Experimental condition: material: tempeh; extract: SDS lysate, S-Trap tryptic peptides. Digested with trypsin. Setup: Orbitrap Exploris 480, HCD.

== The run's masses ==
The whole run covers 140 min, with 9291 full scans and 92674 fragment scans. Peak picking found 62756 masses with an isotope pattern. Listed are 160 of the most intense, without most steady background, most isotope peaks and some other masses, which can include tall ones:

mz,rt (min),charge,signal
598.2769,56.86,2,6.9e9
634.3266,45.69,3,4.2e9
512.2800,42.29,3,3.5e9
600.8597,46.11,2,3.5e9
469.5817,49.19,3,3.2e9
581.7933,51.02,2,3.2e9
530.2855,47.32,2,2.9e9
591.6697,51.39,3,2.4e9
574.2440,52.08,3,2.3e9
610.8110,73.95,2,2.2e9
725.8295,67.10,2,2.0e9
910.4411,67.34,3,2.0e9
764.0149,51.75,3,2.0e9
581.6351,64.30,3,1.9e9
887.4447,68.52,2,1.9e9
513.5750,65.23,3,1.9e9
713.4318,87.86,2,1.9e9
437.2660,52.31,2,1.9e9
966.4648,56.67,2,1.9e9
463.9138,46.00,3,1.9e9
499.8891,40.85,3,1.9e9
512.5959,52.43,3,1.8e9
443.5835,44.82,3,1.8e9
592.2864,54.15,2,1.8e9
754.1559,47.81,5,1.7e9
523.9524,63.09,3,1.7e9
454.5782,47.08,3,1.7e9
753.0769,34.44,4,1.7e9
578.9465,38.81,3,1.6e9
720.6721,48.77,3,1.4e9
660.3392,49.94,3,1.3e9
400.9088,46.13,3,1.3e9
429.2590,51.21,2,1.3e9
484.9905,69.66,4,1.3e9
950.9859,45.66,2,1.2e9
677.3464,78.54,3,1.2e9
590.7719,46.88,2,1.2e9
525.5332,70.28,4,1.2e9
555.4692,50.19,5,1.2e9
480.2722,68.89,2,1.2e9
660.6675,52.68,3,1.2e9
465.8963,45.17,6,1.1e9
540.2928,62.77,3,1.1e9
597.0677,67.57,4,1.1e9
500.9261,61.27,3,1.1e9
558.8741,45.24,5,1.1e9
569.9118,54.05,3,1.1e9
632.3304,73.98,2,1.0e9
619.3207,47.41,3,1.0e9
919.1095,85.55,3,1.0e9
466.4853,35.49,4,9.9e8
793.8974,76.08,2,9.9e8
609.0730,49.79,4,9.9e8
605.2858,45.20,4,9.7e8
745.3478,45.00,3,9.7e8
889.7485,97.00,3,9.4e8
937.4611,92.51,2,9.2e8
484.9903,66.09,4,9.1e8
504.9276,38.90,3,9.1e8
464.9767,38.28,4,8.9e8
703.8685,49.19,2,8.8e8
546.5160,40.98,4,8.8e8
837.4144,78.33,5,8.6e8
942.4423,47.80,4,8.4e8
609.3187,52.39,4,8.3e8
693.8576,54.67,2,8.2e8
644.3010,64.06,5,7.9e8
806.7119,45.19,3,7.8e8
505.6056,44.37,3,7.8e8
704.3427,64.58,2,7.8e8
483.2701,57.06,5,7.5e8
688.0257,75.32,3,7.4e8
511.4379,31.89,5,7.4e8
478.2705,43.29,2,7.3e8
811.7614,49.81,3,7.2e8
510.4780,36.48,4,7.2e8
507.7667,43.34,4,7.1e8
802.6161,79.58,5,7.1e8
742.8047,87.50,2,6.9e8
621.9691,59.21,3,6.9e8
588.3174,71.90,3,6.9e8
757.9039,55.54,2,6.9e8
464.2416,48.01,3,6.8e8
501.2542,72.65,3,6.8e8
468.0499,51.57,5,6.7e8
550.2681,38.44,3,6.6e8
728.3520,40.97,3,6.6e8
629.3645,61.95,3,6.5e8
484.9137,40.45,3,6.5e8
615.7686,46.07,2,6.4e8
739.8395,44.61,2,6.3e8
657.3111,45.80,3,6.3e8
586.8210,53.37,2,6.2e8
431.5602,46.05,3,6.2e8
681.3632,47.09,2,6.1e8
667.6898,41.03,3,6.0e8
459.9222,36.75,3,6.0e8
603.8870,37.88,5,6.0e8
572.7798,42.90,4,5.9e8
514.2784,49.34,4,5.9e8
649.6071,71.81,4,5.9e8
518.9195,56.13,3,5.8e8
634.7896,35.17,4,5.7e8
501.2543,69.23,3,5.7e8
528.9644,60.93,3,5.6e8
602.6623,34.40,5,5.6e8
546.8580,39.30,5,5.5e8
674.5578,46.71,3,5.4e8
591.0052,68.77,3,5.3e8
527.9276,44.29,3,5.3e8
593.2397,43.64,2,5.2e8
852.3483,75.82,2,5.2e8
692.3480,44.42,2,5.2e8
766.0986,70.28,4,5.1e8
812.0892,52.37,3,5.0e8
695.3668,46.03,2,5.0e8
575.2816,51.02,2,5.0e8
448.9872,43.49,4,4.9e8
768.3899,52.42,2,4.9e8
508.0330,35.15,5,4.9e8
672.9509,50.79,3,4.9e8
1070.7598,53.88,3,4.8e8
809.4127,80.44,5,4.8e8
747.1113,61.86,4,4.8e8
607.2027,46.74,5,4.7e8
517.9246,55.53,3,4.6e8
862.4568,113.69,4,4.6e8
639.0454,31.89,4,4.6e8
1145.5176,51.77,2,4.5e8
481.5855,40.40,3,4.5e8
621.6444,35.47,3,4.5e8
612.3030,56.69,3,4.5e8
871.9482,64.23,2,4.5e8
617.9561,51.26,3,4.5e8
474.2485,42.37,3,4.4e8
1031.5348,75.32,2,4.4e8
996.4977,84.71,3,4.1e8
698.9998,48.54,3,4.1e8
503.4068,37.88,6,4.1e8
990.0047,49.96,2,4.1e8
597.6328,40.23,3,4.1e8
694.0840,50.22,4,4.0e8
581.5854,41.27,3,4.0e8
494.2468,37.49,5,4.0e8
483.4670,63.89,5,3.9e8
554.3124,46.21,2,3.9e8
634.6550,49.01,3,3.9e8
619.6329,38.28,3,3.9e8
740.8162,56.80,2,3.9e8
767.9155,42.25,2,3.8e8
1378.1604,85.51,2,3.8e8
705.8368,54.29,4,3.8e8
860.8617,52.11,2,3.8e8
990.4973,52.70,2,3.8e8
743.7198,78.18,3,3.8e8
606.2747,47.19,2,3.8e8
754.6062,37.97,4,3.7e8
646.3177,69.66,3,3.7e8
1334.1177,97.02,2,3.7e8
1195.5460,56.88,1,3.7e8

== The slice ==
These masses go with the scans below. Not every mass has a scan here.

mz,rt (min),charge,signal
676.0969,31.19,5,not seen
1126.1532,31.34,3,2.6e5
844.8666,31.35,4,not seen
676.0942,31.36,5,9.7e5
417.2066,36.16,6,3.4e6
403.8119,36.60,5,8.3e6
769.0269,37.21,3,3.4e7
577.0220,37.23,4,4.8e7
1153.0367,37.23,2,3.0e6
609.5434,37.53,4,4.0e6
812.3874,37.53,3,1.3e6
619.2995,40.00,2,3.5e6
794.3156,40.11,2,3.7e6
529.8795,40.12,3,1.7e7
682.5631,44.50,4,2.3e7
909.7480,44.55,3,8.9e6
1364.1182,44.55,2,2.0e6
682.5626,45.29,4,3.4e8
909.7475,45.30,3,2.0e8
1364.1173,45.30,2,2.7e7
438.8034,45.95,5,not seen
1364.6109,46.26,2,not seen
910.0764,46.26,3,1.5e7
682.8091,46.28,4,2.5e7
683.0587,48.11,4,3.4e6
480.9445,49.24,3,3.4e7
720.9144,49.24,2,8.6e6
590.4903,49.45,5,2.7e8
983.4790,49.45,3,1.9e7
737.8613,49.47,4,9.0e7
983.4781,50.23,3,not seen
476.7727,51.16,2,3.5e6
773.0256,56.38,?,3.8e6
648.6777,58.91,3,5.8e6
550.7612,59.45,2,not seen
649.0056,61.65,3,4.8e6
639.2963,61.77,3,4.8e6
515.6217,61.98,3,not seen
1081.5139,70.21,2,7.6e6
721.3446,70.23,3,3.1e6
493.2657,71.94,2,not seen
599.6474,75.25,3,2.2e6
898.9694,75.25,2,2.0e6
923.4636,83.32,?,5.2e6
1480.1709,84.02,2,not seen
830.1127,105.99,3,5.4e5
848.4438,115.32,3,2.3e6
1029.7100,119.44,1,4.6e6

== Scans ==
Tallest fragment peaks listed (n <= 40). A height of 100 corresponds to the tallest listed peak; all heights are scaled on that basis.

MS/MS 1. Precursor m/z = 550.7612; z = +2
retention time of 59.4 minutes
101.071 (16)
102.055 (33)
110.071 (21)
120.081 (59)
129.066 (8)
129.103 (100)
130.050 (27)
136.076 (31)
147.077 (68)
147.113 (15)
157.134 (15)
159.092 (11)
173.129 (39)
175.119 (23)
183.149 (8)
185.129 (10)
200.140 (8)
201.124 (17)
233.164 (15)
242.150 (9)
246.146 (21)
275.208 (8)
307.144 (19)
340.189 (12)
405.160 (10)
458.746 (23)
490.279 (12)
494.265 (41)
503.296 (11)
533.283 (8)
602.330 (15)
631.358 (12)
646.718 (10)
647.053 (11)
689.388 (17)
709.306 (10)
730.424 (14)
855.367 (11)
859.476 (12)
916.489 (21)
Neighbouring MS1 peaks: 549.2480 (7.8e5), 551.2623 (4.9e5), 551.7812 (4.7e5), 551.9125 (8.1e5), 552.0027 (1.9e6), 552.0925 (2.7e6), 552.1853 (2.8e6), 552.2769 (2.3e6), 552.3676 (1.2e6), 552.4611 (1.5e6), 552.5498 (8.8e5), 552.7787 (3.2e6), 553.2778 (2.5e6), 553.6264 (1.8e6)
Annotation: y1 +Q 147.08, y2 +V 246.15, b7 855.37, y1-H2O 129.07, y1-NH3 130.05, b6-NH3 709.31, a1 101.07, immonium E 102.06
Plausible peptides:
#1 QEEEPLEVQ (speculative)

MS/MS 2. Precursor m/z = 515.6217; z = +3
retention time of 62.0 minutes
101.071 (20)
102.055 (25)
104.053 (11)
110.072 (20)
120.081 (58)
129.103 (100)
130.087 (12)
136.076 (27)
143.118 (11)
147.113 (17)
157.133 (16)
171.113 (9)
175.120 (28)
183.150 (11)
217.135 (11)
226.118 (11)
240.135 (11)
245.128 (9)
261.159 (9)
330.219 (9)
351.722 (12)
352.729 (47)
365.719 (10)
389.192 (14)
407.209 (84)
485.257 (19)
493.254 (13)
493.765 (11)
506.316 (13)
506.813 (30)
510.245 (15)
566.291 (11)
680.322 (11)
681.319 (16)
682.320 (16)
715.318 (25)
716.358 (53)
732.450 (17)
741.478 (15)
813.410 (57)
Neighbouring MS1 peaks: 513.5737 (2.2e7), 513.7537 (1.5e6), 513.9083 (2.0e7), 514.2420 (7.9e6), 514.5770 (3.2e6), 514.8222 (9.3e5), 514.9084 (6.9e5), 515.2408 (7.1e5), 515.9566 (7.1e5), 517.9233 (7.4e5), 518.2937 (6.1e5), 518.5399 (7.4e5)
Annotation: y1 +K 147.11, y6 716.36, y7 +P 813.41, y7++ 407.21, b2 +PF 245.13, b6 732.45, y1-H2O 129.10, y1-NH3 130.09, a2 217.14, immonium Q 101.07, immonium E 102.06, immonium F 120.08
Plausible peptides:
#1 PFKFLVPPQESQK (good)

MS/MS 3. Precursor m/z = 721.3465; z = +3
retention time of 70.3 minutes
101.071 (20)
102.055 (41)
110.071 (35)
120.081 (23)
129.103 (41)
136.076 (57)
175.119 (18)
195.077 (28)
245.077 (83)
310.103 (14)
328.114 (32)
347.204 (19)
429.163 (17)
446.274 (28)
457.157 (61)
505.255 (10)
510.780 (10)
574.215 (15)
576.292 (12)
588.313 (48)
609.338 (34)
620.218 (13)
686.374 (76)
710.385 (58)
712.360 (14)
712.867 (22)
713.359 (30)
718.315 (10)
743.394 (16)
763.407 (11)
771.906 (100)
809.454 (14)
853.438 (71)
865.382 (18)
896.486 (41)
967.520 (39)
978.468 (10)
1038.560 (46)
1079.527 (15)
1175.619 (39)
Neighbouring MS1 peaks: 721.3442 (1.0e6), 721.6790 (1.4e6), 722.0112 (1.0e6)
Annotation: y1 +R 175.12, y3 +AT 347.20, y4 +V 446.27, y5 +Y 609.34, y6 +T 710.39, y7 +V 809.45, y8 +S 896.49, y9 +A 967.52, y10 +A 1038.56, y11 +H 1175.62, y11++ 588.31, y13++ +PV 686.37, y14++ +N 743.39, y15++ +G 771.91, y16++ +Y 853.44, b3 +(pyro)-QTD 328.11, b4 +E 457.16, b5 +Y 620.22, y10-H2O++ 510.78, b2-H2O 195.08, b3-H2O 310.10, b14-NH3++ 718.32, a4 429.16, int DE 245.08, immonium Q 101.07, immonium E 102.06, immonium H 110.07, immonium Y 136.08
Plausible peptides:
#1 (pyro)-QTDEYGNPVHAASVTYVATR (firm)

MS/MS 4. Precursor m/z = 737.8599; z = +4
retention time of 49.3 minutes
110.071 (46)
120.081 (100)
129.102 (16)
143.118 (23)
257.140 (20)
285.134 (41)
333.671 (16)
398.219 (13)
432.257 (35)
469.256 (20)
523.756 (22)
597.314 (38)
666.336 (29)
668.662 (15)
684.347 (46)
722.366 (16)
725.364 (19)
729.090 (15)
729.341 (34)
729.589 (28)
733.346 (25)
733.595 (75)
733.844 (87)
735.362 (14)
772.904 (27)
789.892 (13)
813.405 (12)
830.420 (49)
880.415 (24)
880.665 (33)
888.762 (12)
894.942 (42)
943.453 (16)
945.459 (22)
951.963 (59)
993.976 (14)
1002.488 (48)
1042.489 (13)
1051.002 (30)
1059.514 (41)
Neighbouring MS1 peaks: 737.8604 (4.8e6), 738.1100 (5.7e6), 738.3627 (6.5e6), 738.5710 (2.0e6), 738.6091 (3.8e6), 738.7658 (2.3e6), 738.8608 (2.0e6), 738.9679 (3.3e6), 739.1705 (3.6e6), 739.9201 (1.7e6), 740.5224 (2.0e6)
Annotation: y3 +ERK 432.26, y8 1002.49, y13++ 772.90, y14++ +D 830.42, y15++ +E 894.94, y16++ +N 951.96, y17+++ +T 668.66, y18++ +N 1059.51, y23+++ 888.76, b2 +HF 285.13, b3 +L 398.22, b4 +A 469.26, b5 +Q 597.31, b6 +S 684.35, b8 +FN 945.46, b9++ +T 523.76, y1-H2O 129.10, y16-NH3++ 943.45, y17-NH3++ 993.98, y18-NH3++ 1051.00, b6-H2O 666.34, b6-H2O++ 333.67, b7-H2O 813.41, a2 257.14, immonium H 110.07, immonium F 120.08
Plausible peptides:
#1 HFLAQSFNTNEDTAEKLRSPDDERK (firm)

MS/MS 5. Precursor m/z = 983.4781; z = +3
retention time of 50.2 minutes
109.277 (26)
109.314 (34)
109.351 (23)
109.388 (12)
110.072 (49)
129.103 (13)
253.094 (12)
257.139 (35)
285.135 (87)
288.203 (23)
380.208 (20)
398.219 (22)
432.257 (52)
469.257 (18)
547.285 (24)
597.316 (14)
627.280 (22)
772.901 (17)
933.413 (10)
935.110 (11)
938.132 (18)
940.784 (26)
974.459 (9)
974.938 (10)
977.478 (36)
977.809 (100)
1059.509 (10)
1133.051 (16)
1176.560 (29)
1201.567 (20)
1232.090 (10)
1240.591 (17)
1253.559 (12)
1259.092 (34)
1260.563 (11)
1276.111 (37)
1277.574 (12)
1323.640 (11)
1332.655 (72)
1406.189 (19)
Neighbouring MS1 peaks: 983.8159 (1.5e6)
Same neutral mass as scan 4, in a different charge state. Shared peaks include that scan's b2, b3, b4, b5, y3, y13++ and y18++.
Annotation: y3 +ERK 432.26, y4 +D 547.29, y13++ 772.90, y18++ 1059.51, y19++ +F 1133.05, y20++ +S 1176.56, y21++ +Q 1240.59, y22++ +A 1276.11, y23++ +L 1332.66, y24++ +F 1406.19, b2 +HF 285.14, b3 +L 398.22, b4 +A 469.26, b5 +Q 597.32, b21++ 1201.57, b22++ +D 1259.09, y1-H2O 129.10, y21-NH3++ 1232.09, y23-H2O++ 1323.64, b3-H2O 380.21, a2 257.14, precursor-H2O+++ 977.48, precursor-NH3+++ 977.81, immonium H 110.07
Plausible peptides:
#1 HFLAQSFNTNEDTAEKLRSPDDERK (good)

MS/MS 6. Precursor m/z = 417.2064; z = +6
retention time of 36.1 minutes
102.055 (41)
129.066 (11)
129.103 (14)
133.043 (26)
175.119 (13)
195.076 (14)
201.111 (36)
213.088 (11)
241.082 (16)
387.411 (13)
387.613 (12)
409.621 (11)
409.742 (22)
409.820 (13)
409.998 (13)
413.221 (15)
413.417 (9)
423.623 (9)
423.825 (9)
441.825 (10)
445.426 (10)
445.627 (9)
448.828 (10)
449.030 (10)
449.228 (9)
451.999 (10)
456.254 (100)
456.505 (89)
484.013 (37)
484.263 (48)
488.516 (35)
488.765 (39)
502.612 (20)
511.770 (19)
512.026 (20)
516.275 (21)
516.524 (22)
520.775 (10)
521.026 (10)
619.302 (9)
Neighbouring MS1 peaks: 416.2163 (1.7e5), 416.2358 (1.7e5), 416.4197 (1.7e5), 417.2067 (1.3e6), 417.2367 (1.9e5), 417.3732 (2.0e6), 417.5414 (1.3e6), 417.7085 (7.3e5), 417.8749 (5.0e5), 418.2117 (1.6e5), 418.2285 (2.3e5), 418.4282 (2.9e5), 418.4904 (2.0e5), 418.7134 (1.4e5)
Annotation: y1 +R 175.12, y3++ +PE 201.11, b2-H2O 241.08, a1 102.06, immonium C(cam) 133.04
Plausible peptides:
#1 EEC(cam)EEGEIPRPRPRPQHPER (tentative)

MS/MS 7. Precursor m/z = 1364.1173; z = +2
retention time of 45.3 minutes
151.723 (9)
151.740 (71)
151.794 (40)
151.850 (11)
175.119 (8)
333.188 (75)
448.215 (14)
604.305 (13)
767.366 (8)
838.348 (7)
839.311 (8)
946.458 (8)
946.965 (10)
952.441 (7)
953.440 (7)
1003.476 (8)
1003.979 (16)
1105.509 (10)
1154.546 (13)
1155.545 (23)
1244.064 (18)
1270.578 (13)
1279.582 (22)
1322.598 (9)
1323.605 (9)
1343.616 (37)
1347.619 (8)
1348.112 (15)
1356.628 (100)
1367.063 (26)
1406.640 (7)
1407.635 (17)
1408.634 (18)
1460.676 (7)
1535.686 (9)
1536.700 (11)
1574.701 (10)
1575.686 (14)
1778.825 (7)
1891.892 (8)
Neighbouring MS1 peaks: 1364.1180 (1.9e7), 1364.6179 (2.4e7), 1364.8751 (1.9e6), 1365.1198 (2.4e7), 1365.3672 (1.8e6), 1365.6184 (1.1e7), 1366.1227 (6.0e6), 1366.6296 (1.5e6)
Annotation: y1 +R 175.12, y3 +TG 333.19, y4 +D 448.22, y6 +GV 604.31, y7 +Y 767.37, y9 +NA 952.44, y11 +TT 1154.55, y13 +HD 1406.64, y9 13C 953.44
Plausible peptides:
#1 TAAGGYSDDINKQHDTTNAYGVDTGR (good)

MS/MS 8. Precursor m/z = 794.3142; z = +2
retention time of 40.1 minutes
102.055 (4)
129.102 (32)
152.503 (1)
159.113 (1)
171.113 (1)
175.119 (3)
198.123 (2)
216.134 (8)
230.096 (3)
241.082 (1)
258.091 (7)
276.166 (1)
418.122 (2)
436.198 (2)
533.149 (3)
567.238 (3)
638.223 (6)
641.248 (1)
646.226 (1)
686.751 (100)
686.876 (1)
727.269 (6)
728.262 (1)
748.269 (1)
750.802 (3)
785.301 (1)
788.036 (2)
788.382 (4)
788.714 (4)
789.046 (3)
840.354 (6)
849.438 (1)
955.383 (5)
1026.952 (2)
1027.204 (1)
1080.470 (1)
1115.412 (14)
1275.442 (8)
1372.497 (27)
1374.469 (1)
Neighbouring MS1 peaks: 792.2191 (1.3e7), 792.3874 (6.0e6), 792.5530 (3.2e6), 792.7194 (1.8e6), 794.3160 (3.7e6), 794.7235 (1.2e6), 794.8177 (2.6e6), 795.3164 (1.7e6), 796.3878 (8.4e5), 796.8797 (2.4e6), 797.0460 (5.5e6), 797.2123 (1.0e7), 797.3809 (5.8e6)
Annotation: y1 +R 175.12, y2 +T 276.17, y3 +C(cam) 436.20, y4 +M 567.24, y5 +C(cam) 727.27, y6 +L 840.35, y7 +D 955.38, y8 +C(cam) 1115.41, y9 +C(cam) 1275.44, y9++ 638.22, y10 +P 1372.50, y10++ 686.75, y11++ +K 750.80, b2 +SK 216.13, b6 748.27, b2-H2O 198.12, int PC(cam)-CO 230.10, int PC(cam) 258.09, int PC(cam)C(cam) 418.12, int PC(cam)C(cam)D 533.15
Plausible peptides:
#1 SKPC(cam)C(cam)DLC(cam)MC(cam)TR (firm)

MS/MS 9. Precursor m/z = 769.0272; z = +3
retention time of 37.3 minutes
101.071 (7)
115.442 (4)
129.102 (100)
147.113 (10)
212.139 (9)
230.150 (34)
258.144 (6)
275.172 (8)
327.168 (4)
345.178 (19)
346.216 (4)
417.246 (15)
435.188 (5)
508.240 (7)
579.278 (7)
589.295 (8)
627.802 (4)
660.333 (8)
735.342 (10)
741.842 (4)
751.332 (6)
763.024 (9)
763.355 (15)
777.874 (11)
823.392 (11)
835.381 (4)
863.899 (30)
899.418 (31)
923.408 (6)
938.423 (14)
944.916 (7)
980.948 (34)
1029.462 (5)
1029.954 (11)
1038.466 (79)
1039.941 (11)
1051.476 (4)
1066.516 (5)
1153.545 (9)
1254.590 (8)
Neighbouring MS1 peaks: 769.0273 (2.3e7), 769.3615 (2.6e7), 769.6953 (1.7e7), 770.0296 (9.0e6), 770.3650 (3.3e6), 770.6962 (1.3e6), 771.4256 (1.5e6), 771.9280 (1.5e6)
Annotation: y1 +K 147.11, y2 +Q 275.17, y4 +AA 417.25, y6 +GD 589.30, y7 +A 660.33, y8 +Y 823.39, y9 +D 938.42, y10 +K 1066.52, y11 +S 1153.55, y12 +T 1254.59, y12++ 627.80, y15++ +TAQ 777.87, y16++ +D 835.38, y17++ +G 863.90, y18++ +A 899.42, y19++ +Y 980.95, y20++ +D 1038.47, y21+++ +K 735.34, b2 +TK 230.15, b3 +D 345.18, b4 +Y 508.24, b5 +A 579.28, b7 +GD 751.33, b9 +TA 923.41, b10 +Q 1051.48, b14++ 741.84, b18++ 944.92, y1-H2O 129.10, y2-NH3 258.14, y20-H2O++ 1029.46, y20-NH3++ 1029.95, b2-H2O 212.14, b3-H2O 327.17, precursor-H2O+++ 763.02, precursor-NH3+++ 763.36, immonium Q 101.07
Plausible peptides:
#1 TKDYAGDTAQTSKDYAGDAAQK (firm)

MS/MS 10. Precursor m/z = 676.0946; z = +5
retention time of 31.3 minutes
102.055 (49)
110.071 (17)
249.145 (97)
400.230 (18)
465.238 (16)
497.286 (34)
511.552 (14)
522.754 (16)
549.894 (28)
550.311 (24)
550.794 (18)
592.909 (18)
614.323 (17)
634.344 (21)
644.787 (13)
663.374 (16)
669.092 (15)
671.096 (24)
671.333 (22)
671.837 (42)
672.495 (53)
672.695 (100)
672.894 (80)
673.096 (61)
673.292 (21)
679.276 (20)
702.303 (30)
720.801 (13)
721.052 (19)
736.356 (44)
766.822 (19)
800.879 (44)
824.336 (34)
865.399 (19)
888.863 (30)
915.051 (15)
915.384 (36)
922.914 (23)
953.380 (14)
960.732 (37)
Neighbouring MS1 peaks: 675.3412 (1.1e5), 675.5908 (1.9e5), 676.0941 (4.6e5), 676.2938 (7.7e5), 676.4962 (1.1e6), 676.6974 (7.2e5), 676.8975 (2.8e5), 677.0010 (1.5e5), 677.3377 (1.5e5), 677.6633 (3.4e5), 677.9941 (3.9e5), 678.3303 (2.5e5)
Annotation: y3 +PQR 400.23, y4 +P 497.29, y4++ 249.15, y5 +H 634.34, y10++ 614.32, y11++ +D 671.84, y12++ +E 736.36, y13++ +E 800.88, y14++ +E 865.40, y15++ +D 922.91, b6 663.37, b8++ +HE 465.24, b9++ +D 522.75, b11++ +DE 644.79, b12++ +D 702.30, b13++ +E 766.82, b13+++ 511.55, b14++ +D 824.34, b14+++ 549.89, b15++ +E 888.86, b15+++ 592.91, b16++ +E 953.38, b23+++ 915.05, b24+++ +H 960.73, precursor-H2O^5 672.50, precursor-NH3^5 672.70, immonium E 102.06, immonium H 110.07, precursor-NH3^5 13C 672.89, precursor-NH3^5 13C2 673.10, precursor-NH3^5 13C3 673.29, b23+++ 13C 915.38
Plausible peptides:
#1 RPSHGKHEDDEDEDEEEDQPRPDHPPQR (firm)

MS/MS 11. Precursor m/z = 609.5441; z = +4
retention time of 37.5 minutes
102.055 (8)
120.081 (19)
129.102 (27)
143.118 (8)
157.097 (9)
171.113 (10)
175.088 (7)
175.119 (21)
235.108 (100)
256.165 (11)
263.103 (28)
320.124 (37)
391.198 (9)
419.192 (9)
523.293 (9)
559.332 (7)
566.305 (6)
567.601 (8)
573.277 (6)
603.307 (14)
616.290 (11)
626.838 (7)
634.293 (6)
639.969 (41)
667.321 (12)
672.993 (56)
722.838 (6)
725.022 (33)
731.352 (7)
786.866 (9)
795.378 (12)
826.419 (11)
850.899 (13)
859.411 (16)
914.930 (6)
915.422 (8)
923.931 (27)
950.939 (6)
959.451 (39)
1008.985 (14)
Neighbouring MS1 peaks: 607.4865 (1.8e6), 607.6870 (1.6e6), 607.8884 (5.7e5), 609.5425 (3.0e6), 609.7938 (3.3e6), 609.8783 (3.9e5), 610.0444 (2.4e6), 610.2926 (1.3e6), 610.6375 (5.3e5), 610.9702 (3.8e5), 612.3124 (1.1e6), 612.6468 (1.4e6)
Annotation: y1 +R 175.12, y4 +QQK 559.33, y10++ 667.32, y11++ +Q 731.35, y12++ +Q 795.38, y13++ +Q 859.41, y13+++ 573.28, y14++ +E 923.93, y14+++ 616.29, y15++ +A 959.45, y15+++ 639.97, y16++ +V 1008.99, y16+++ 672.99, y18+++ +GV 725.02, b2 +DF 263.10, b3 +G 320.12, b4 +V 419.19, y11-NH3++ 722.84, y12-NH3++ 786.87, y13-NH3++ 850.90, y14-H2O++ 914.93, y14-NH3++ 915.42, y15-NH3++ 950.94, a2 235.11, a4 391.20, int GV-CO 129.10, int VA-CO 143.12, int GV 157.10, int VA 171.11, int GVV 256.17, immonium E 102.06, immonium F 120.08
Plausible peptides:
#1 DFGVVAEQQQQHHQEDQQKR (firm)

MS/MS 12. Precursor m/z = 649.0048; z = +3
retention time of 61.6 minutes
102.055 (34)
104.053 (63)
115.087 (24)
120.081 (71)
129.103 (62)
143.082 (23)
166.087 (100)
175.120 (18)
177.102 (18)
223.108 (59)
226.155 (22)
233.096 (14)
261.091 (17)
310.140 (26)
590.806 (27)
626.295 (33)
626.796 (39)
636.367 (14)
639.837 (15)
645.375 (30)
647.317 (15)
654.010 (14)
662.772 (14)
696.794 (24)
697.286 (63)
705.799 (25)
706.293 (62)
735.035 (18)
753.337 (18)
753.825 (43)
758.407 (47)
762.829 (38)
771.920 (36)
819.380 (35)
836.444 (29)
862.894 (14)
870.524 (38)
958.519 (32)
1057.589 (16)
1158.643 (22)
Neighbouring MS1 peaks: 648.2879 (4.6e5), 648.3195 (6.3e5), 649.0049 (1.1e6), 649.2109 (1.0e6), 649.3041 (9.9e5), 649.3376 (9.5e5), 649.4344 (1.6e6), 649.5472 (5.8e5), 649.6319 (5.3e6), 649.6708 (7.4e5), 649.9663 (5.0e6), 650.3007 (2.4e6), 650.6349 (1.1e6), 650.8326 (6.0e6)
Annotation: y6 758.41, y8 +TV 958.52, y9 +V 1057.59, y10 +T 1158.64, y11++ +L 636.37, y14++ +N(deam)GV 771.92, y15++ +E 836.44, b2 +AA 143.08, y1-H2O 129.10, a2 115.09, immonium E 102.06, immonium M 104.05
Plausible peptides:
#1 AAMEN(deam)GVLTVTVPKEEQK (good)

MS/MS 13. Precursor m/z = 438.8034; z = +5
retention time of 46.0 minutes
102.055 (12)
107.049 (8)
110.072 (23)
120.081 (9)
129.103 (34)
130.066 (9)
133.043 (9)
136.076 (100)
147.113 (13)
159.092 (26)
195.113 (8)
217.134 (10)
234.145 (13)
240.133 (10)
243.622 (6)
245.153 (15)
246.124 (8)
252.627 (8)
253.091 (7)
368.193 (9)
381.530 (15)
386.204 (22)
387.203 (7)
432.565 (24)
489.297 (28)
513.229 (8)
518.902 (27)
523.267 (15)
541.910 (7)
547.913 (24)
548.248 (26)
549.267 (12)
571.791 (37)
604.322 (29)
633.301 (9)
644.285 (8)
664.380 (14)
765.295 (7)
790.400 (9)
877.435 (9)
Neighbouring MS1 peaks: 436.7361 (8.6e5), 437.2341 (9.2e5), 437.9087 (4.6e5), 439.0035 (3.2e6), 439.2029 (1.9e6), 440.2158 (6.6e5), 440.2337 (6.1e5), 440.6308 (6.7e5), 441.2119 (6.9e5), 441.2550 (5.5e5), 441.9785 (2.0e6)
Annotation: y1 +K 147.11, y3 +WR 489.30, y3++ 245.15, y4 +D 604.32, y5 +W 790.40, y6 +S 877.44, y8++ +PA 523.27, y9++ +P 571.79, y9+++ 381.53, y12+++ +C(cam)DH 518.90, y13+++ +S 547.91, b3 +KEQ 386.20, b4 +Y 549.27, y1-H2O 129.10, b2-H2O 240.13, b3-H2O 368.19, int PP 195.11, immonium E 102.06, immonium H 110.07, immonium C(cam) 133.04, immonium Y 136.08, immonium W 159.09, y13+++ 13C 548.25
Plausible peptides:
#1 KEQYSC(cam)DHPPASWDWRK (firm)

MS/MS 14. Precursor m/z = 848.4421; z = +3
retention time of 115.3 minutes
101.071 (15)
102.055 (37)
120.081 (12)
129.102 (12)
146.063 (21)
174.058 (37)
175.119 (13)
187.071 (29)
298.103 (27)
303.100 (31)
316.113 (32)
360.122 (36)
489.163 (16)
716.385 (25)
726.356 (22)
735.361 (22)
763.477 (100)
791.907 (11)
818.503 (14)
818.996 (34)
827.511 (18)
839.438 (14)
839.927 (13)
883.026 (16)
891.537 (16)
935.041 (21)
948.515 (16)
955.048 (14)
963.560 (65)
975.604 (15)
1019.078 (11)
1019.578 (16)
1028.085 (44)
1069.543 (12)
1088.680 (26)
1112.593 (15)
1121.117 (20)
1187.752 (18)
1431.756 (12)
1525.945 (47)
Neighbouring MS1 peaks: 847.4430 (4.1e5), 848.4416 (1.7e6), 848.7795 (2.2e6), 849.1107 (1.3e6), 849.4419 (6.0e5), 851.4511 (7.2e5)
Annotation: y1 +R 175.12, y8 975.60, y9 +L 1088.68, y10 +V 1187.75, y13 +PQL 1525.95, y13++ 763.48, y14++ +Q 827.51, y15++ +Q 891.54, y16++ +S 935.04, y17++ +G 963.56, y18++ +E 1028.09, y20++ +GE 1121.12, b1 +(ac)-M 174.06, b2 +E 303.10, b3 +G 360.12, b4 +E 489.16, y14-H2O++ 818.50, y14-NH3++ 819.00, y15-NH3++ 883.03, y17-NH3++ 955.05, y18-H2O++ 1019.08, y18-NH3++ 1019.58, y20-NH3++ 1112.59, a1 146.06, int EG 187.07, int EGE-H2O 298.10, int EGE 316.11, immonium Q 101.07, immonium E 102.06, immonium F 120.08
Plausible peptides:
#1 (ac)-MEGEEGSQQPQLVLADKLFLLR (firm)

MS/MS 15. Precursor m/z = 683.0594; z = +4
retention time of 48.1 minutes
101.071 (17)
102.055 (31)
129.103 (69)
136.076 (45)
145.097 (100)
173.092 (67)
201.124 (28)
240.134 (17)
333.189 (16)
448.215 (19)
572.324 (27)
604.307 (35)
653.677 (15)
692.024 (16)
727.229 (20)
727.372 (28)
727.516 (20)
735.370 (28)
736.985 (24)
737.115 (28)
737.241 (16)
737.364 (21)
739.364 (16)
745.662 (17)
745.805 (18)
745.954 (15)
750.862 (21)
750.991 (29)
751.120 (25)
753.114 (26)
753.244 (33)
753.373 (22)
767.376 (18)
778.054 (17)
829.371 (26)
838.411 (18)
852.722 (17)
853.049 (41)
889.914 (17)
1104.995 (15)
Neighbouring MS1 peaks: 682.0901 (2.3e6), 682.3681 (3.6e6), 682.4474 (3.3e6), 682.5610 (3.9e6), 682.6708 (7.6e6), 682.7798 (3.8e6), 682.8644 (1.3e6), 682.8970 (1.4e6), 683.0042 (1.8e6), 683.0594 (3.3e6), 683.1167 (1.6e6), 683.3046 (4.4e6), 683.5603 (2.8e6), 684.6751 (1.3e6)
Annotation: y3 +TGR 333.19, y4 +D 448.22, y6 +GV 604.31, y7 +Y 767.38, y8 +A 838.41, y24+++ 852.72, b2 +TA 173.09, b16-NH3++ 829.37, a2 145.10, immonium Q 101.07, immonium Y 136.08, y24+++ 13C 853.05
Plausible peptides:
#1 TAAGGYSDDINKQHDTTN(deam)AYGVDTGR via the M+1 peak (speculative)
#2 TAAGGYSDDIN(deam)KQHDTTNAYGVDTGR via the M+1 peak (speculative)
#3 TAAGGYSDDIN(deam)KQHDTTN(deam)AYGVDTGR (speculative)
#4 TAAGGYSDDIN(deam)KQ(deam)HDTTNAYGVDTGR (speculative)

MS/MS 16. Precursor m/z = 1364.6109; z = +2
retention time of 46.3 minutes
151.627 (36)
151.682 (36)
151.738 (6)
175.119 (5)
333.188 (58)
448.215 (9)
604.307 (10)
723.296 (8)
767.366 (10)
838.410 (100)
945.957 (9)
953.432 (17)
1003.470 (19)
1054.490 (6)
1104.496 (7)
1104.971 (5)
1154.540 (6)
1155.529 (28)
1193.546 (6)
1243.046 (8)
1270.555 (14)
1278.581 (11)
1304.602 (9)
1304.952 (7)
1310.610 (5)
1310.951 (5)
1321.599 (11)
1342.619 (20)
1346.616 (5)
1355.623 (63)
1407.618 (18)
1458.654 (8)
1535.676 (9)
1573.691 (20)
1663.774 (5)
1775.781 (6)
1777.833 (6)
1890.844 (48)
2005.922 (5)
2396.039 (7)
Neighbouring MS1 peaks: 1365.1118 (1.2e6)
Against scan 7, the neutral mass is about 0.99 Da heavier. Shared peaks include scan 7's y1, y3, y4, y6 and y7. Shifted by that mass: that scan's y9 to 953.43, y11 to 1155.53, y13 to 1407.62.
Annotation: y1 +R 175.12, y3 +TG 333.19, y4 +D 448.22, y6 +GV 604.31, y7 +Y 767.37, y8 +A 838.41, y9 +N(deam) 953.43, y10 +T 1054.49, y11 +T 1155.53, y12 +D 1270.56, y13 +H 1407.62, y14 +Q 1535.68, y15 +K 1663.77, y16 +N 1777.83, y17++ +I 945.96, y18 +D 2005.92, y18++ 1003.47, y20++ +SD 1104.50, y23++ +GGY 1243.05, y24++ +A 1278.58, b8 723.30, b12 1193.55, b13 +Q 1321.60, b14 +H 1458.65, b15 +D 1573.69, b17 +TT 1775.78, b23 2396.04, precursor-H2O++ 1355.62
Plausible peptides:
#1 TAAGGYSDDINKQHDTTN(deam)AYGVDTGR (firm)

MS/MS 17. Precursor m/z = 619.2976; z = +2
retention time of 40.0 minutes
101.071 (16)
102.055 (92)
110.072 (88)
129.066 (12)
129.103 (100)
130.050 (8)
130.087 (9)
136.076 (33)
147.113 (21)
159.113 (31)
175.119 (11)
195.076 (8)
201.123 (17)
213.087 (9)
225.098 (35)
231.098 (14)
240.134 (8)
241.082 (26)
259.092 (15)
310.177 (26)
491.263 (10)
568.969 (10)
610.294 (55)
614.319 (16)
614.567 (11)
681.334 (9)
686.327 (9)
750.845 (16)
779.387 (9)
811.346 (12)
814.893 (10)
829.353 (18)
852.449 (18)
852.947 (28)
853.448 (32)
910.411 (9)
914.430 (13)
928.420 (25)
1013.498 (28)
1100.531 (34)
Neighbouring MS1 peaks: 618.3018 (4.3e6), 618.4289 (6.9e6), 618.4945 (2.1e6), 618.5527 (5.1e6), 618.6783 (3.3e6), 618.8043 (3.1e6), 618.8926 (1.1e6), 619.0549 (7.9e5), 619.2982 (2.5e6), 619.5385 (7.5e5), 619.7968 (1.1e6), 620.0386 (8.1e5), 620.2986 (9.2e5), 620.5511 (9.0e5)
Annotation: y1 +K 147.11, y2 +Y 310.18, y8 914.43, y9 +V 1013.50, y10 +S 1100.53, b2 +HS 225.10, b8 829.35, b9 +V 928.42, y1-H2O 129.10, y1-NH3 130.09, b8-H2O 811.35, b9-H2O 910.41, precursor-H2O++ 610.29, immonium E 102.06, immonium H 110.07, immonium Y 136.08
Plausible peptides:
#1 HSVEMSSAVYK (firm)

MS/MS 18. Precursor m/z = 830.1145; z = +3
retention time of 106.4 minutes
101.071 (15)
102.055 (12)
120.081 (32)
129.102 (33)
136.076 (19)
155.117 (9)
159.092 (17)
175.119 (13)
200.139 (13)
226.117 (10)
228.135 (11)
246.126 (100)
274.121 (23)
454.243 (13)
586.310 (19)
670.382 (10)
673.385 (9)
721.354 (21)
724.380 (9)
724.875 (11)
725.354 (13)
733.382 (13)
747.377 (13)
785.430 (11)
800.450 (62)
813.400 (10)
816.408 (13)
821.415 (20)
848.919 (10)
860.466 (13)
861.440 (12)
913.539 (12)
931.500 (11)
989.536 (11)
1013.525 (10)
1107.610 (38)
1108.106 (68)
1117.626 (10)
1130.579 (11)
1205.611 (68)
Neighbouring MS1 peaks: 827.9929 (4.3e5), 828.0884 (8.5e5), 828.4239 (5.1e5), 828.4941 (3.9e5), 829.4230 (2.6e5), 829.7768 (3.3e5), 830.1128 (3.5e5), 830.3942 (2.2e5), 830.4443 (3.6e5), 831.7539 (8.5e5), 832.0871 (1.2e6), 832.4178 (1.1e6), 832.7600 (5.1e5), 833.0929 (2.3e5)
Annotation: y7 800.45, y8 +L 913.54, y20++ 1107.61, b2 +C(cam)I 274.12, y1-H2O 129.10, b7-NH3 813.40, a2 246.13, immonium Q 101.07, immonium E 102.06, immonium F 120.08, y20++ 13C 1108.11
Plausible peptides:
#1 C(cam)IPFAQLLDSSQTLLPADELKK via the M+1 peak (tentative)

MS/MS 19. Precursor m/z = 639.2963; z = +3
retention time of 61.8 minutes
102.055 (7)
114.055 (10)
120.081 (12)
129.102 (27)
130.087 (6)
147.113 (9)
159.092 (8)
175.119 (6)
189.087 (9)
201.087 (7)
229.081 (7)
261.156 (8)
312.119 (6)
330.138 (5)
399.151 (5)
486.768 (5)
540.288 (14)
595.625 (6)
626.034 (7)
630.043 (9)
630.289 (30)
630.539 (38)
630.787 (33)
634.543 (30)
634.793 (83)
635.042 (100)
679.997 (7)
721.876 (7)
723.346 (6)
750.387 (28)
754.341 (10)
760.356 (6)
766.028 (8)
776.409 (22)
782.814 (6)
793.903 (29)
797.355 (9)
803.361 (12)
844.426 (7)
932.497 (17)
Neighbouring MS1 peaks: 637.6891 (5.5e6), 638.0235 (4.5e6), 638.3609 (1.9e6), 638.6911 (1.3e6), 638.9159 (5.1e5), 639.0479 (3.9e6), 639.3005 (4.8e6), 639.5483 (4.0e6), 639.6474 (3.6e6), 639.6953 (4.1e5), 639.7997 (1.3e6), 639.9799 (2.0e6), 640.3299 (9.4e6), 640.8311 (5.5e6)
Annotation: -
Plausible peptides: unknown

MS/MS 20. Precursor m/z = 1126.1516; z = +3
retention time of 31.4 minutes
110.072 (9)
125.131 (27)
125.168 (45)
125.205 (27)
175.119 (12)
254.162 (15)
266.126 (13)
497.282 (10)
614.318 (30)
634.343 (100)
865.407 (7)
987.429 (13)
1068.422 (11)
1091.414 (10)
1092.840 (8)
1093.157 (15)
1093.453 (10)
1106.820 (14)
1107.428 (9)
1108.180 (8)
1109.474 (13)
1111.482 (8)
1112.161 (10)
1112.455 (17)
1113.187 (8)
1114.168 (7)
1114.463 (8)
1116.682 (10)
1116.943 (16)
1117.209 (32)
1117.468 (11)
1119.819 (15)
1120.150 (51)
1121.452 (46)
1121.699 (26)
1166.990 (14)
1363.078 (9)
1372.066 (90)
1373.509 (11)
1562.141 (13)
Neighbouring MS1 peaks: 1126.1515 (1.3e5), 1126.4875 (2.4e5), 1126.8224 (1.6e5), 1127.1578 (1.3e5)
The same neutral mass as scan 10, in a different charge state and at about the same time. Shared peaks include that scan's y4, y5, y10++ and y14++.
Annotation: y1 +R 175.12, y4 +PPQ 497.28, y5 +H 634.34, y10++ 614.32, y14++ 865.41, y16++ +ED 987.43, y18++ +ED 1109.47, y19++ +D 1166.99, y26++ 1562.14, b2 +RP 254.16, b23++ 1372.07, b23-H2O++ 1363.08, precursor-H2O+++ 1120.15, immonium H 110.07
Plausible peptides:
#1 RPSHGKHEDDEDEDEEEDQPRPDHPPQR (good)

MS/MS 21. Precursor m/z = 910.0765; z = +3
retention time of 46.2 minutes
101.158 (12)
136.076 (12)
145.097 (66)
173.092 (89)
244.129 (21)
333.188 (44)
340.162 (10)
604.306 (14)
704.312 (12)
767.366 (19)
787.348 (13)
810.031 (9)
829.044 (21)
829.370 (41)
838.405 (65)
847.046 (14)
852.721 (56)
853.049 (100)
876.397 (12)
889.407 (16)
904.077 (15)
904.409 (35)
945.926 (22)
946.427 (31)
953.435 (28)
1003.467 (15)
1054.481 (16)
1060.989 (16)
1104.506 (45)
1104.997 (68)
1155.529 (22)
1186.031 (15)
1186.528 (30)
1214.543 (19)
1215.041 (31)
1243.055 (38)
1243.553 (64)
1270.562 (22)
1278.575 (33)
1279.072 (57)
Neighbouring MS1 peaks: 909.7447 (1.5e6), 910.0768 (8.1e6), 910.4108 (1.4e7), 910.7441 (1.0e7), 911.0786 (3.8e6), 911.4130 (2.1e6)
The same neutral mass as scan 16, at another charge and at about the same time. The peaks in common include scan 16's y9, y10, y11, y12, y18++, y20++, y23++ and y24++.
Annotation: y3 +TGR 333.19, y6 +GVD 604.31, y7 +Y 767.37, y8 +A 838.41, y9 +N(deam) 953.44, y10 +T 1054.48, y11 +T 1155.53, y12 +D 1270.56, y13++ +H 704.31, y16++ +NKQ 889.41, y18++ +DI 1003.47, y19++ +D 1060.99, y20++ +S 1104.51, y21++ +Y 1186.03, y22++ +G 1214.54, y23++ +G 1243.06, y24++ +A 1278.58, y25+++ +A 876.40, b2 +TA 173.09, b3 +A 244.13, b15++ 787.35, b18++ +TTN(deam) 945.93, b5-H2O 340.16, b16-NH3++ 829.37, a2 145.10, precursor-H2O+++ 904.08, precursor-NH3+++ 904.41, immonium Y 136.08, b18++ 13C 946.43, y21++ 13C 1186.53, y22++ 13C 1215.04, y23++ 13C 1243.55, y24++ 13C 1279.07
Plausible peptides:
#1 TAAGGYSDDINKQHDTTN(deam)AYGVDTGR (firm)

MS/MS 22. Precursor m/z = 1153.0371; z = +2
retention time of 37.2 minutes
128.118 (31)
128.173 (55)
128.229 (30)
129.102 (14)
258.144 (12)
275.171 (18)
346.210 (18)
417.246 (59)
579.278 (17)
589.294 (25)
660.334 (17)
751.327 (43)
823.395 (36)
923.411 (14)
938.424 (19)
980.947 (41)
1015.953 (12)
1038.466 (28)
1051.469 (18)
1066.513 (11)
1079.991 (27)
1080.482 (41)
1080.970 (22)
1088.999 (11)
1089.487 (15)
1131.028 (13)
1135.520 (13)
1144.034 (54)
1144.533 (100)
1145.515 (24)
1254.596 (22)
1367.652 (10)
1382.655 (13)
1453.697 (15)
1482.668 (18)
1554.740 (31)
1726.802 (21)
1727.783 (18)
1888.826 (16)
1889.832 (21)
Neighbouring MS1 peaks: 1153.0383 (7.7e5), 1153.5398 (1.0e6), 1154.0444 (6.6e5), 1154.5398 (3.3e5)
Same neutral mass as scan 9, at another charge and at about the same time. The peaks in common include scan 9's y6, y7, y8, y9, y10, y12, y19++ and y20++.
Annotation: y2 +QK 275.17, y3 +A 346.21, y4 +A 417.25, y6 +GD 589.29, y7 +A 660.33, y8 +Y 823.40, y9 +D 938.42, y10 +K 1066.51, y12 +TS 1254.60, y13 +Q 1382.66, y14 +A 1453.70, y15 +T 1554.74, y17 +GD 1726.80, y19++ +YA 980.95, y20++ +D 1038.47, b5 579.28, b7 +GD 751.33, b9 +TA 923.41, b10 +Q 1051.47, b13 +TSK 1367.65, b14 +D 1482.67, b18 1888.83, b20++ +AA 1015.95, b21++ +Q 1079.99, y1-H2O 129.10, y2-NH3 258.14, precursor-H2O++ 1144.03, precursor-NH3++ 1144.53, b18 13C 1889.83
Plausible peptides:
#1 TKDYAGDTAQTSKDYAGDAAQK (firm)

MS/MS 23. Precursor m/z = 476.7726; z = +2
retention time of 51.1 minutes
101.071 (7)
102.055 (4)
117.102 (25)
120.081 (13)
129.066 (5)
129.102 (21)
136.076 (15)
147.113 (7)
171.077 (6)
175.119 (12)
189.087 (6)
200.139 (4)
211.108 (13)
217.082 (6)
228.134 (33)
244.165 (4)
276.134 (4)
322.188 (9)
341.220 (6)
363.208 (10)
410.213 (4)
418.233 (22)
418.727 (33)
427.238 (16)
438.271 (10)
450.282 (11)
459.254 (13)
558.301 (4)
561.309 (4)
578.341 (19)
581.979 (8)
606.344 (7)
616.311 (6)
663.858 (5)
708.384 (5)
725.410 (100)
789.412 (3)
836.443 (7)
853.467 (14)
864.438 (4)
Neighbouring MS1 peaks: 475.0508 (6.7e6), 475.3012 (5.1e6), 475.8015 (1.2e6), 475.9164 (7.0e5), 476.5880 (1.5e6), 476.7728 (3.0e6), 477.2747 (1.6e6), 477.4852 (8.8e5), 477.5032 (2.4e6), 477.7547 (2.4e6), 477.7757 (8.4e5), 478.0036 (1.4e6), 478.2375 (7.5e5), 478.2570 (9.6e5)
Annotation: y1 +R 175.12, y2 +F 322.19, y3 +K 450.28, y4 +Q 578.34, y5 +F 725.41, y5++ 363.21, y6 +Q 853.47, y6++ 427.24, b2 +VQ 228.13, y4-NH3 561.31, y5-NH3 708.38, y6-NH3 836.44, y6-NH3++ 418.73, b2-NH3 211.11, a2 200.14, int QF 276.13, immonium Q 101.07, immonium F 120.08
Plausible peptides:
#1 VQFQKFR (firm)

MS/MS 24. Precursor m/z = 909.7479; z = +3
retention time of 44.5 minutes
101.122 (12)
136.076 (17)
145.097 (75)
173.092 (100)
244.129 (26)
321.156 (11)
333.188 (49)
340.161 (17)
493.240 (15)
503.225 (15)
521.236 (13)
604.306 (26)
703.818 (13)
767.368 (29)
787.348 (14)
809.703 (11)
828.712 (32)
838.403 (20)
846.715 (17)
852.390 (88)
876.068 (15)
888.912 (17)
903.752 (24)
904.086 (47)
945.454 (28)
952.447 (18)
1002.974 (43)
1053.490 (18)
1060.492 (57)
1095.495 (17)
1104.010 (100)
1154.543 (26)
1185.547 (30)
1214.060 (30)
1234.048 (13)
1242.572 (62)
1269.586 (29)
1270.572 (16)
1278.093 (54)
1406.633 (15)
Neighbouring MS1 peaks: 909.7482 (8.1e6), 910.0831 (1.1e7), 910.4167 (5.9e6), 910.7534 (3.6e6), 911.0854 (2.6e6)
Same neutral mass as scan 7, at another charge. Recurring here: that scan's y3, y6, y7, y9, y11 and y13.
Annotation: y3 +TGR 333.19, y6 +GVD 604.31, y7 +Y 767.37, y8 +A 838.40, y9 +N 952.45, y10 +T 1053.49, y11 +T 1154.54, y12 +D 1269.59, y13 +H 1406.63, y13++ 703.82, y16++ +NKQ 888.91, y17++ +I 945.45, y18++ +D 1002.97, y19++ +D 1060.49, y20++ +S 1104.01, y21++ +Y 1185.55, y22++ +G 1214.06, y23++ +G 1242.57, y23+++ 828.71, y24+++ +A 852.39, y25+++ +A 876.07, b2 +TA 173.09, b3 +A 244.13, b6 +GGY 521.24, b15++ 787.35, y20-NH3++ 1095.50, y23-NH3++ 1234.05, b5-H2O 340.16, b6-H2O 503.23, a2 145.10, a6 493.24, precursor-H2O+++ 903.75, immonium Y 136.08, precursor-H2O+++ 13C 904.09
Plausible peptides:
#1 TAAGGYSDDINKQHDTTNAYGVDTGR (firm)

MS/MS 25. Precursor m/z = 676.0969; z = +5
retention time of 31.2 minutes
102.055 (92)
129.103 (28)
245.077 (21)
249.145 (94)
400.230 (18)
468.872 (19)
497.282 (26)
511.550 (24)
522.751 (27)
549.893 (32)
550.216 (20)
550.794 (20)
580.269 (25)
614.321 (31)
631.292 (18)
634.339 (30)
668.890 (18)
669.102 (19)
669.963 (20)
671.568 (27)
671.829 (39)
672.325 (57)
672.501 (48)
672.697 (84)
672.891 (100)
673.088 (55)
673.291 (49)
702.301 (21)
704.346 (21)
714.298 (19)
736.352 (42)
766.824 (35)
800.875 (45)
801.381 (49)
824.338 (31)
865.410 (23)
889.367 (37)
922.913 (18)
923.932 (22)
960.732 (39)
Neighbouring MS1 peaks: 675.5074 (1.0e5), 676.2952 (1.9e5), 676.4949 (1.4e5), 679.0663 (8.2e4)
The same precursor as scan 10 and at about the same time. The peaks in common include that scan's y4++, y5, y10++, y11++, y12++, y13++, y14++ and y15++.
Annotation: y3 +PQR 400.23, y4 +P 497.28, y4++ 249.15, y5 +H 634.34, y10++ 614.32, y11++ +D 671.83, y12++ +E 736.35, y13++ +E 800.88, y14++ +E 865.41, y15++ +D 922.91, b9++ 522.75, b10++ +D 580.27, b12++ +ED 702.30, b13++ +E 766.82, b13+++ 511.55, b14++ +D 824.34, b14+++ 549.89, b24+++ 960.73, precursor-H2O^5 672.50, precursor-NH3^5 672.70, int ED 245.08, immonium E 102.06, y11++ 13C 672.33, y13++ 13C 801.38
Plausible peptides:
#1 RPSHGKHEDDEDEDEEEDQPRPDHPPQR (good)

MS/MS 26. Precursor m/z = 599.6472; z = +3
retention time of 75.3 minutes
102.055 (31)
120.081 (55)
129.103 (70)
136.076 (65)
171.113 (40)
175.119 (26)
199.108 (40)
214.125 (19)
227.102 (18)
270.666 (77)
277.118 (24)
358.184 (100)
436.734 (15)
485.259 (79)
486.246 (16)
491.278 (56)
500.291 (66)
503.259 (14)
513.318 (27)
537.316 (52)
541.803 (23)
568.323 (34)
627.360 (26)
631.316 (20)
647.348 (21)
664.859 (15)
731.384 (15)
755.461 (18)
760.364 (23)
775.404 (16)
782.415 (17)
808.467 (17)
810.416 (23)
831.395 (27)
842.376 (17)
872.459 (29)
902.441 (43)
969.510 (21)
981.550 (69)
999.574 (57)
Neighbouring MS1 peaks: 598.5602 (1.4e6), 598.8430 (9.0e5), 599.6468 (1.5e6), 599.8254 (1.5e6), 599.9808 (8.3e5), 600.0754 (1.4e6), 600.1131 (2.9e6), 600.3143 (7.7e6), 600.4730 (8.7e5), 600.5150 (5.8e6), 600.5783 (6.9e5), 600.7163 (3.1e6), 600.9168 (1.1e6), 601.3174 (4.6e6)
Annotation: y1 +R 175.12, y4 +EAQ 503.26, y5 +Q 631.32, y6 +E 760.36, y7 +A 831.40, y8 +A 902.44, b8 782.42, immonium E 102.06
Plausible peptides:
#1 GQGGIQQLLAAEQEAQR (good)
Likely interfering peptide: SRNPIYSNNFGKFFEITPEKNPQLR (5+), giving b3 358.18, y4 513.32, b5 568.32, y5 627.36, b6 731.38, y8 981.55

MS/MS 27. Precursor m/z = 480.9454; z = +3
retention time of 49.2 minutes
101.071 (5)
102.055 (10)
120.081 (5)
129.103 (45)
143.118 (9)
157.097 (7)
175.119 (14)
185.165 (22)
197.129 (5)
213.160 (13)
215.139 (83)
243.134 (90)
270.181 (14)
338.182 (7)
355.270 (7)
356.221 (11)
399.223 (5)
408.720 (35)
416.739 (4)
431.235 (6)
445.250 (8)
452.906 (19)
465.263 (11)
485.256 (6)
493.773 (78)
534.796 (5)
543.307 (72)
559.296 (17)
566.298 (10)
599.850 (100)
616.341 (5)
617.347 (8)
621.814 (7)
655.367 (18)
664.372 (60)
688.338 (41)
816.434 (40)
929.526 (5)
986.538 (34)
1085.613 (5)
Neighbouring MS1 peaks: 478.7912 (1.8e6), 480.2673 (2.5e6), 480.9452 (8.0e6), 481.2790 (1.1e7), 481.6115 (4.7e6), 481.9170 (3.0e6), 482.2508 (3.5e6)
Annotation: y1 +R 175.12, y3 +QQ 431.24, y4 +Q 559.30, y5 +E 688.34, y6 +K 816.43, y6++ 408.72, y7 +I 929.53, y7++ 465.26, y8 +G 986.54, y8++ 493.77, y9 +V 1085.61, y9++ 543.31, y10++ +L 599.85, y11++ +E 664.37, b2 +IE 243.13, b3 +L 356.22, y8-NH3++ 485.26, y9-NH3++ 534.80, y11-H2O++ 655.37, a2 215.14, int VG-CO 129.10, int VG 157.10, int LV-CO 185.17, int LV 213.16, int LVG 270.18, int ELVG 399.22, immonium Q 101.07, immonium E 102.06
Plausible peptides:
#1 IELVGIKEQQQR (firm)

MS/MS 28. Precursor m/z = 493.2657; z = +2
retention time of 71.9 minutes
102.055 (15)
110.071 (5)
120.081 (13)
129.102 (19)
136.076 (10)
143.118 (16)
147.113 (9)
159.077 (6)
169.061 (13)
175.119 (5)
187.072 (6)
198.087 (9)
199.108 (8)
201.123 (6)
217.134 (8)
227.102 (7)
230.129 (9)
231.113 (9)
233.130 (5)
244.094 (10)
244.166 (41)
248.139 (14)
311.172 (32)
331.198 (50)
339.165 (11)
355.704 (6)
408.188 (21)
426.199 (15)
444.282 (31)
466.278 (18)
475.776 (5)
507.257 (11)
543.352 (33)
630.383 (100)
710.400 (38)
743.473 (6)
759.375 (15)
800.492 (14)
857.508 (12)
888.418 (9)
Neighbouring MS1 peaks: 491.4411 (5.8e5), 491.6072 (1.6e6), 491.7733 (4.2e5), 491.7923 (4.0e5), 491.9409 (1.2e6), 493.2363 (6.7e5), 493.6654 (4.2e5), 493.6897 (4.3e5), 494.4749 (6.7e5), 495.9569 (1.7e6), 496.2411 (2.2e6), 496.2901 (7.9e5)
Annotation: y4 466.28, y6 +PF 710.40, y6++ 355.70, a2 248.14, immonium F 120.08
Plausible peptides:
#1 QFPFPRPP (speculative)

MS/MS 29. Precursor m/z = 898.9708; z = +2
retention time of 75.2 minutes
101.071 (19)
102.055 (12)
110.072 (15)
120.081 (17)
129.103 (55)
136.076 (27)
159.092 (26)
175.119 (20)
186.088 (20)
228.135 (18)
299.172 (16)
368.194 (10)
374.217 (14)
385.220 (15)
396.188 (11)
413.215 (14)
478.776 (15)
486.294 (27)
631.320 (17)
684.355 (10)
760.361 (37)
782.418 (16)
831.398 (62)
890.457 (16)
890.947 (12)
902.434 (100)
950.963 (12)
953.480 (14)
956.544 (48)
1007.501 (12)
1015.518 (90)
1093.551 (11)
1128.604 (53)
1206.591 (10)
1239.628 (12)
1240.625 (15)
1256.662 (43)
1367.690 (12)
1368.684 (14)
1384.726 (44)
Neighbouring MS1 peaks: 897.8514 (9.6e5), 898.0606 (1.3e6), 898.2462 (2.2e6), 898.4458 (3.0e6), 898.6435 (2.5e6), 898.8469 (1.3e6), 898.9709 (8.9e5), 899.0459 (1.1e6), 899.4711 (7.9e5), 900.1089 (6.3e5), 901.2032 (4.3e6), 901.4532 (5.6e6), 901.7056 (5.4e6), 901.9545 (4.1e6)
Same neutral mass as scan 26, at another charge and at about the same time. Recurring here: that scan's b8, y1, y5, y6, y7 and y8.
Annotation: y1 +R 175.12, y3 +AQ 374.22, y5 +QE 631.32, y6 +E 760.36, y7 +A 831.40, y8 +A 902.43, y9 +L 1015.52, y10 +L 1128.60, y11 +Q 1256.66, y12 +Q 1384.73, b2 +GQ 186.09, b5 +GGI 413.22, b8 +QQL 782.42, y11-NH3 1239.63, y12-NH3 1367.69, y12-NH3++ 684.36, b5-NH3 396.19, a5 385.22, precursor-NH3++ 890.46, int GGI 228.14, int GIQ 299.17, immonium Q 101.07, immonium E 102.06, y11-NH3 13C 1240.63, y12-NH3 13C 1368.68
Plausible peptides:
#1 GQGGIQQLLAAEQEAQR (firm)

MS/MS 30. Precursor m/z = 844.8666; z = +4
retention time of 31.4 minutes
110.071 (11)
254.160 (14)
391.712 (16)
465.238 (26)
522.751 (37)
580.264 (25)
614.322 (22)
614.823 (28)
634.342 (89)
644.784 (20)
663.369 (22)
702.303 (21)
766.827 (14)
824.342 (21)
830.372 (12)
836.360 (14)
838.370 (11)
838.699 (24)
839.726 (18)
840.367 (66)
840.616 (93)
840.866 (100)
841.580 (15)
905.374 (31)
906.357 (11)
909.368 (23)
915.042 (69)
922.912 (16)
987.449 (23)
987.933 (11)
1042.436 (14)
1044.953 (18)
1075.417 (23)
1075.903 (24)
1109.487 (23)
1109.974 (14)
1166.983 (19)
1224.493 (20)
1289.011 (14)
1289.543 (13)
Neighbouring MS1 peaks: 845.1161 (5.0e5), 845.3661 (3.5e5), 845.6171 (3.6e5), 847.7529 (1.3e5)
The same neutral mass as scan 10, at another charge and at about the same time. Recurring here: scan 10's b11++, b12++, b13++, b14++, b23+++, y5, y10++ and y15++.
Annotation: y5 634.34, y10++ 614.32, y15++ 922.91, y16++ +E 987.45, y17++ +D 1044.95, y18++ +E 1109.49, y19++ +D 1166.98, y20++ +D 1224.49, y21++ +E 1289.01, y22+++ +H 905.37, b2 +RP 254.16, b6 663.37, b8++ +HE 465.24, b9++ +D 522.75, b10++ +D 580.26, b11++ +E 644.78, b12++ +D 702.30, b13++ +E 766.83, b14++ +D 824.34, b18++ 1075.42, b23+++ 915.04, b7-H2O++ 391.71, precursor-H2O++++ 840.37, precursor-NH3++++ 840.62, immonium H 110.07, y10++ 13C 614.82, precursor-NH3++++ 13C 840.87
Plausible peptides:
#1 RPSHGKHEDDEDEDEEEDQPRPDHPPQR (good)

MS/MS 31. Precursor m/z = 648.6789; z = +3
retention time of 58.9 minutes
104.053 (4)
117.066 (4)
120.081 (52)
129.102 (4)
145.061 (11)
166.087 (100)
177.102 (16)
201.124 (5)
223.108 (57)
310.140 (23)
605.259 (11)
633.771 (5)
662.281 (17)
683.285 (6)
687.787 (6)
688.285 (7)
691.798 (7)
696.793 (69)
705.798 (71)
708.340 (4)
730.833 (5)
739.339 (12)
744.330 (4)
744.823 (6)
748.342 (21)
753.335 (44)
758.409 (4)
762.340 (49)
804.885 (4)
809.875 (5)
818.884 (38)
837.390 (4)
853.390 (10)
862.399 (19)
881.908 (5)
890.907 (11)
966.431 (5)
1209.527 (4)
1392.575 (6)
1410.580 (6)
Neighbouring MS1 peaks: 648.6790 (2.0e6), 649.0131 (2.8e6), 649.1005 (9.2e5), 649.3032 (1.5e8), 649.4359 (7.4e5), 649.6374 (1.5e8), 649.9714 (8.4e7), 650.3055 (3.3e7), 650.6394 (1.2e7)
Annotation: y6 758.41, y1-H2O 129.10, immonium M 104.05
Plausible peptides:
#1 AAMENGVLTVTVPKEEQK (tentative)

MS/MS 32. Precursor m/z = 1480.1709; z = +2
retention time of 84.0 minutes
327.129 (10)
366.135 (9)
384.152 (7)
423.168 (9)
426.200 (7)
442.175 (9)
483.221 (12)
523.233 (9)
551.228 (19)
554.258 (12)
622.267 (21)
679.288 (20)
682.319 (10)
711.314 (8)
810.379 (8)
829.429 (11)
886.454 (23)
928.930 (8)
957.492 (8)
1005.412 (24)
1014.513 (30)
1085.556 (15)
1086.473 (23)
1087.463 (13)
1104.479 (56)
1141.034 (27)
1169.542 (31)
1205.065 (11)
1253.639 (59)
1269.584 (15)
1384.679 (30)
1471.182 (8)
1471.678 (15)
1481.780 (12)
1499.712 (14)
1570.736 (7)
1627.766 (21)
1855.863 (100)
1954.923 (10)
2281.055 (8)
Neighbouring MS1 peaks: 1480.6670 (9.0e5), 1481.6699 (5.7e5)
Annotation: y7 829.43, y8 +G 886.45, y9 +A 957.49, y10 +G 1014.51, y11 +A 1085.56, y13 +PA 1253.64, y14 +M 1384.68, y15 +D 1499.71, y16 +A 1570.74, y17 +G 1627.77, y19 +PM 1855.86, y20 +V 1954.92, y24 2281.06, y24++ 1141.03, y25++ +G 1169.54, y26++ +A 1205.07, b3 +MYQ 423.17, b5 +GA 551.23, b6 +A 622.27, b7 +G 679.29, b11 1005.41, b12 +V 1104.48, b12-H2O 1086.47, b12-NH3 1087.46, a5 523.23, int PGGD 327.13, int PGGDV 426.20
Plausible peptides:
#1 MYQGAAGPGGDVPMGADMPAAGAGPKIEEVD (firm)

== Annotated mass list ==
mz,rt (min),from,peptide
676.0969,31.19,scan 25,RPSHGKHEDDEDEDEEEDQPRPDHPPQR
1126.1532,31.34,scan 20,RPSHGKHEDDEDEDEEEDQPRPDHPPQR
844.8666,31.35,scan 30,RPSHGKHEDDEDEDEEEDQPRPDHPPQR
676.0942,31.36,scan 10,RPSHGKHEDDEDEDEEEDQPRPDHPPQR
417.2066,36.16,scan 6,EEC(cam)EEGEIPRPRPRPQHPER (uncertain)
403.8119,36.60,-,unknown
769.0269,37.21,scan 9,TKDYAGDTAQTSKDYAGDAAQK
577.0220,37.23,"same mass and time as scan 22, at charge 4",TKDYAGDTAQTSKDYAGDAAQK
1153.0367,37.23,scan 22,TKDYAGDTAQTSKDYAGDAAQK
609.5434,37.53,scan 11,DFGVVAEQQQQHHQEDQQKR
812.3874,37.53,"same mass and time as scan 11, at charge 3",DFGVVAEQQQQHHQEDQQKR
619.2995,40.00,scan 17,HSVEMSSAVYK
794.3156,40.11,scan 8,SKPC(cam)C(cam)DLC(cam)MC(cam)TR
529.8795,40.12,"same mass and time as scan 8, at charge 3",SKPC(cam)C(cam)DLC(cam)MC(cam)TR
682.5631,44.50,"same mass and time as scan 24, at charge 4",TAAGGYSDDINKQHDTTNAYGVDTGR
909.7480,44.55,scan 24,TAAGGYSDDINKQHDTTNAYGVDTGR
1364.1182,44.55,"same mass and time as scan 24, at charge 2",TAAGGYSDDINKQHDTTNAYGVDTGR
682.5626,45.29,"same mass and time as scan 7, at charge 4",TAAGGYSDDINKQHDTTNAYGVDTGR
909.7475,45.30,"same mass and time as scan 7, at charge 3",TAAGGYSDDINKQHDTTNAYGVDTGR
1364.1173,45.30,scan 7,TAAGGYSDDINKQHDTTNAYGVDTGR
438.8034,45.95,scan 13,KEQYSC(cam)DHPPASWDWRK
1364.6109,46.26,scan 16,TAAGGYSDDINKQHDTTN(deam)AYGVDTGR
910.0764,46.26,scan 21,TAAGGYSDDINKQHDTTN(deam)AYGVDTGR
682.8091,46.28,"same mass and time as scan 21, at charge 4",TAAGGYSDDINKQHDTTN(deam)AYGVDTGR
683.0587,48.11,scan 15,TAAGGYSDDINKQHDTTN(deam)AYGVDTGR via the M+1 peak (only a guess)
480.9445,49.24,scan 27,IELVGIKEQQQR
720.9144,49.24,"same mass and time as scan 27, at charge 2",IELVGIKEQQQR
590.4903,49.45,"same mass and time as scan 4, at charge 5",HFLAQSFNTNEDTAEKLRSPDDERK
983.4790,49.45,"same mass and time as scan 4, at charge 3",HFLAQSFNTNEDTAEKLRSPDDERK
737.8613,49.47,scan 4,HFLAQSFNTNEDTAEKLRSPDDERK
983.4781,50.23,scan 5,HFLAQSFNTNEDTAEKLRSPDDERK
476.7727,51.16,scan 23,VQFQKFR
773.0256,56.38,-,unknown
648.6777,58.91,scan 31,AAMENGVLTVTVPKEEQK (uncertain)
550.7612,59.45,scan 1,QEEEPLEVQ (only a guess)
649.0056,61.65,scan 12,AAMEN(deam)GVLTVTVPKEEQK
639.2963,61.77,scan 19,unknown
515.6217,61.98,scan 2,PFKFLVPPQESQK
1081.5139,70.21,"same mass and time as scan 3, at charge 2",(pyro)-QTDEYGNPVHAASVTYVATR
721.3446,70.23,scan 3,(pyro)-QTDEYGNPVHAASVTYVATR
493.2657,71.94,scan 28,QFPFPRPP (only a guess)
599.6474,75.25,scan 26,GQGGIQQLLAAEQEAQR
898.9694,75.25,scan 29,GQGGIQQLLAAEQEAQR
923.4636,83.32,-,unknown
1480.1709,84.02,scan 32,MYQGAAGPGGDVPMGADMPAAGAGPKIEEVD
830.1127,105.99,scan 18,C(cam)IPFAQLLDSSQTLLPADELKK via the M+1 peak (uncertain)
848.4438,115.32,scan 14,(ac)-MEGEEGSQQPQLVLADKLFLLR
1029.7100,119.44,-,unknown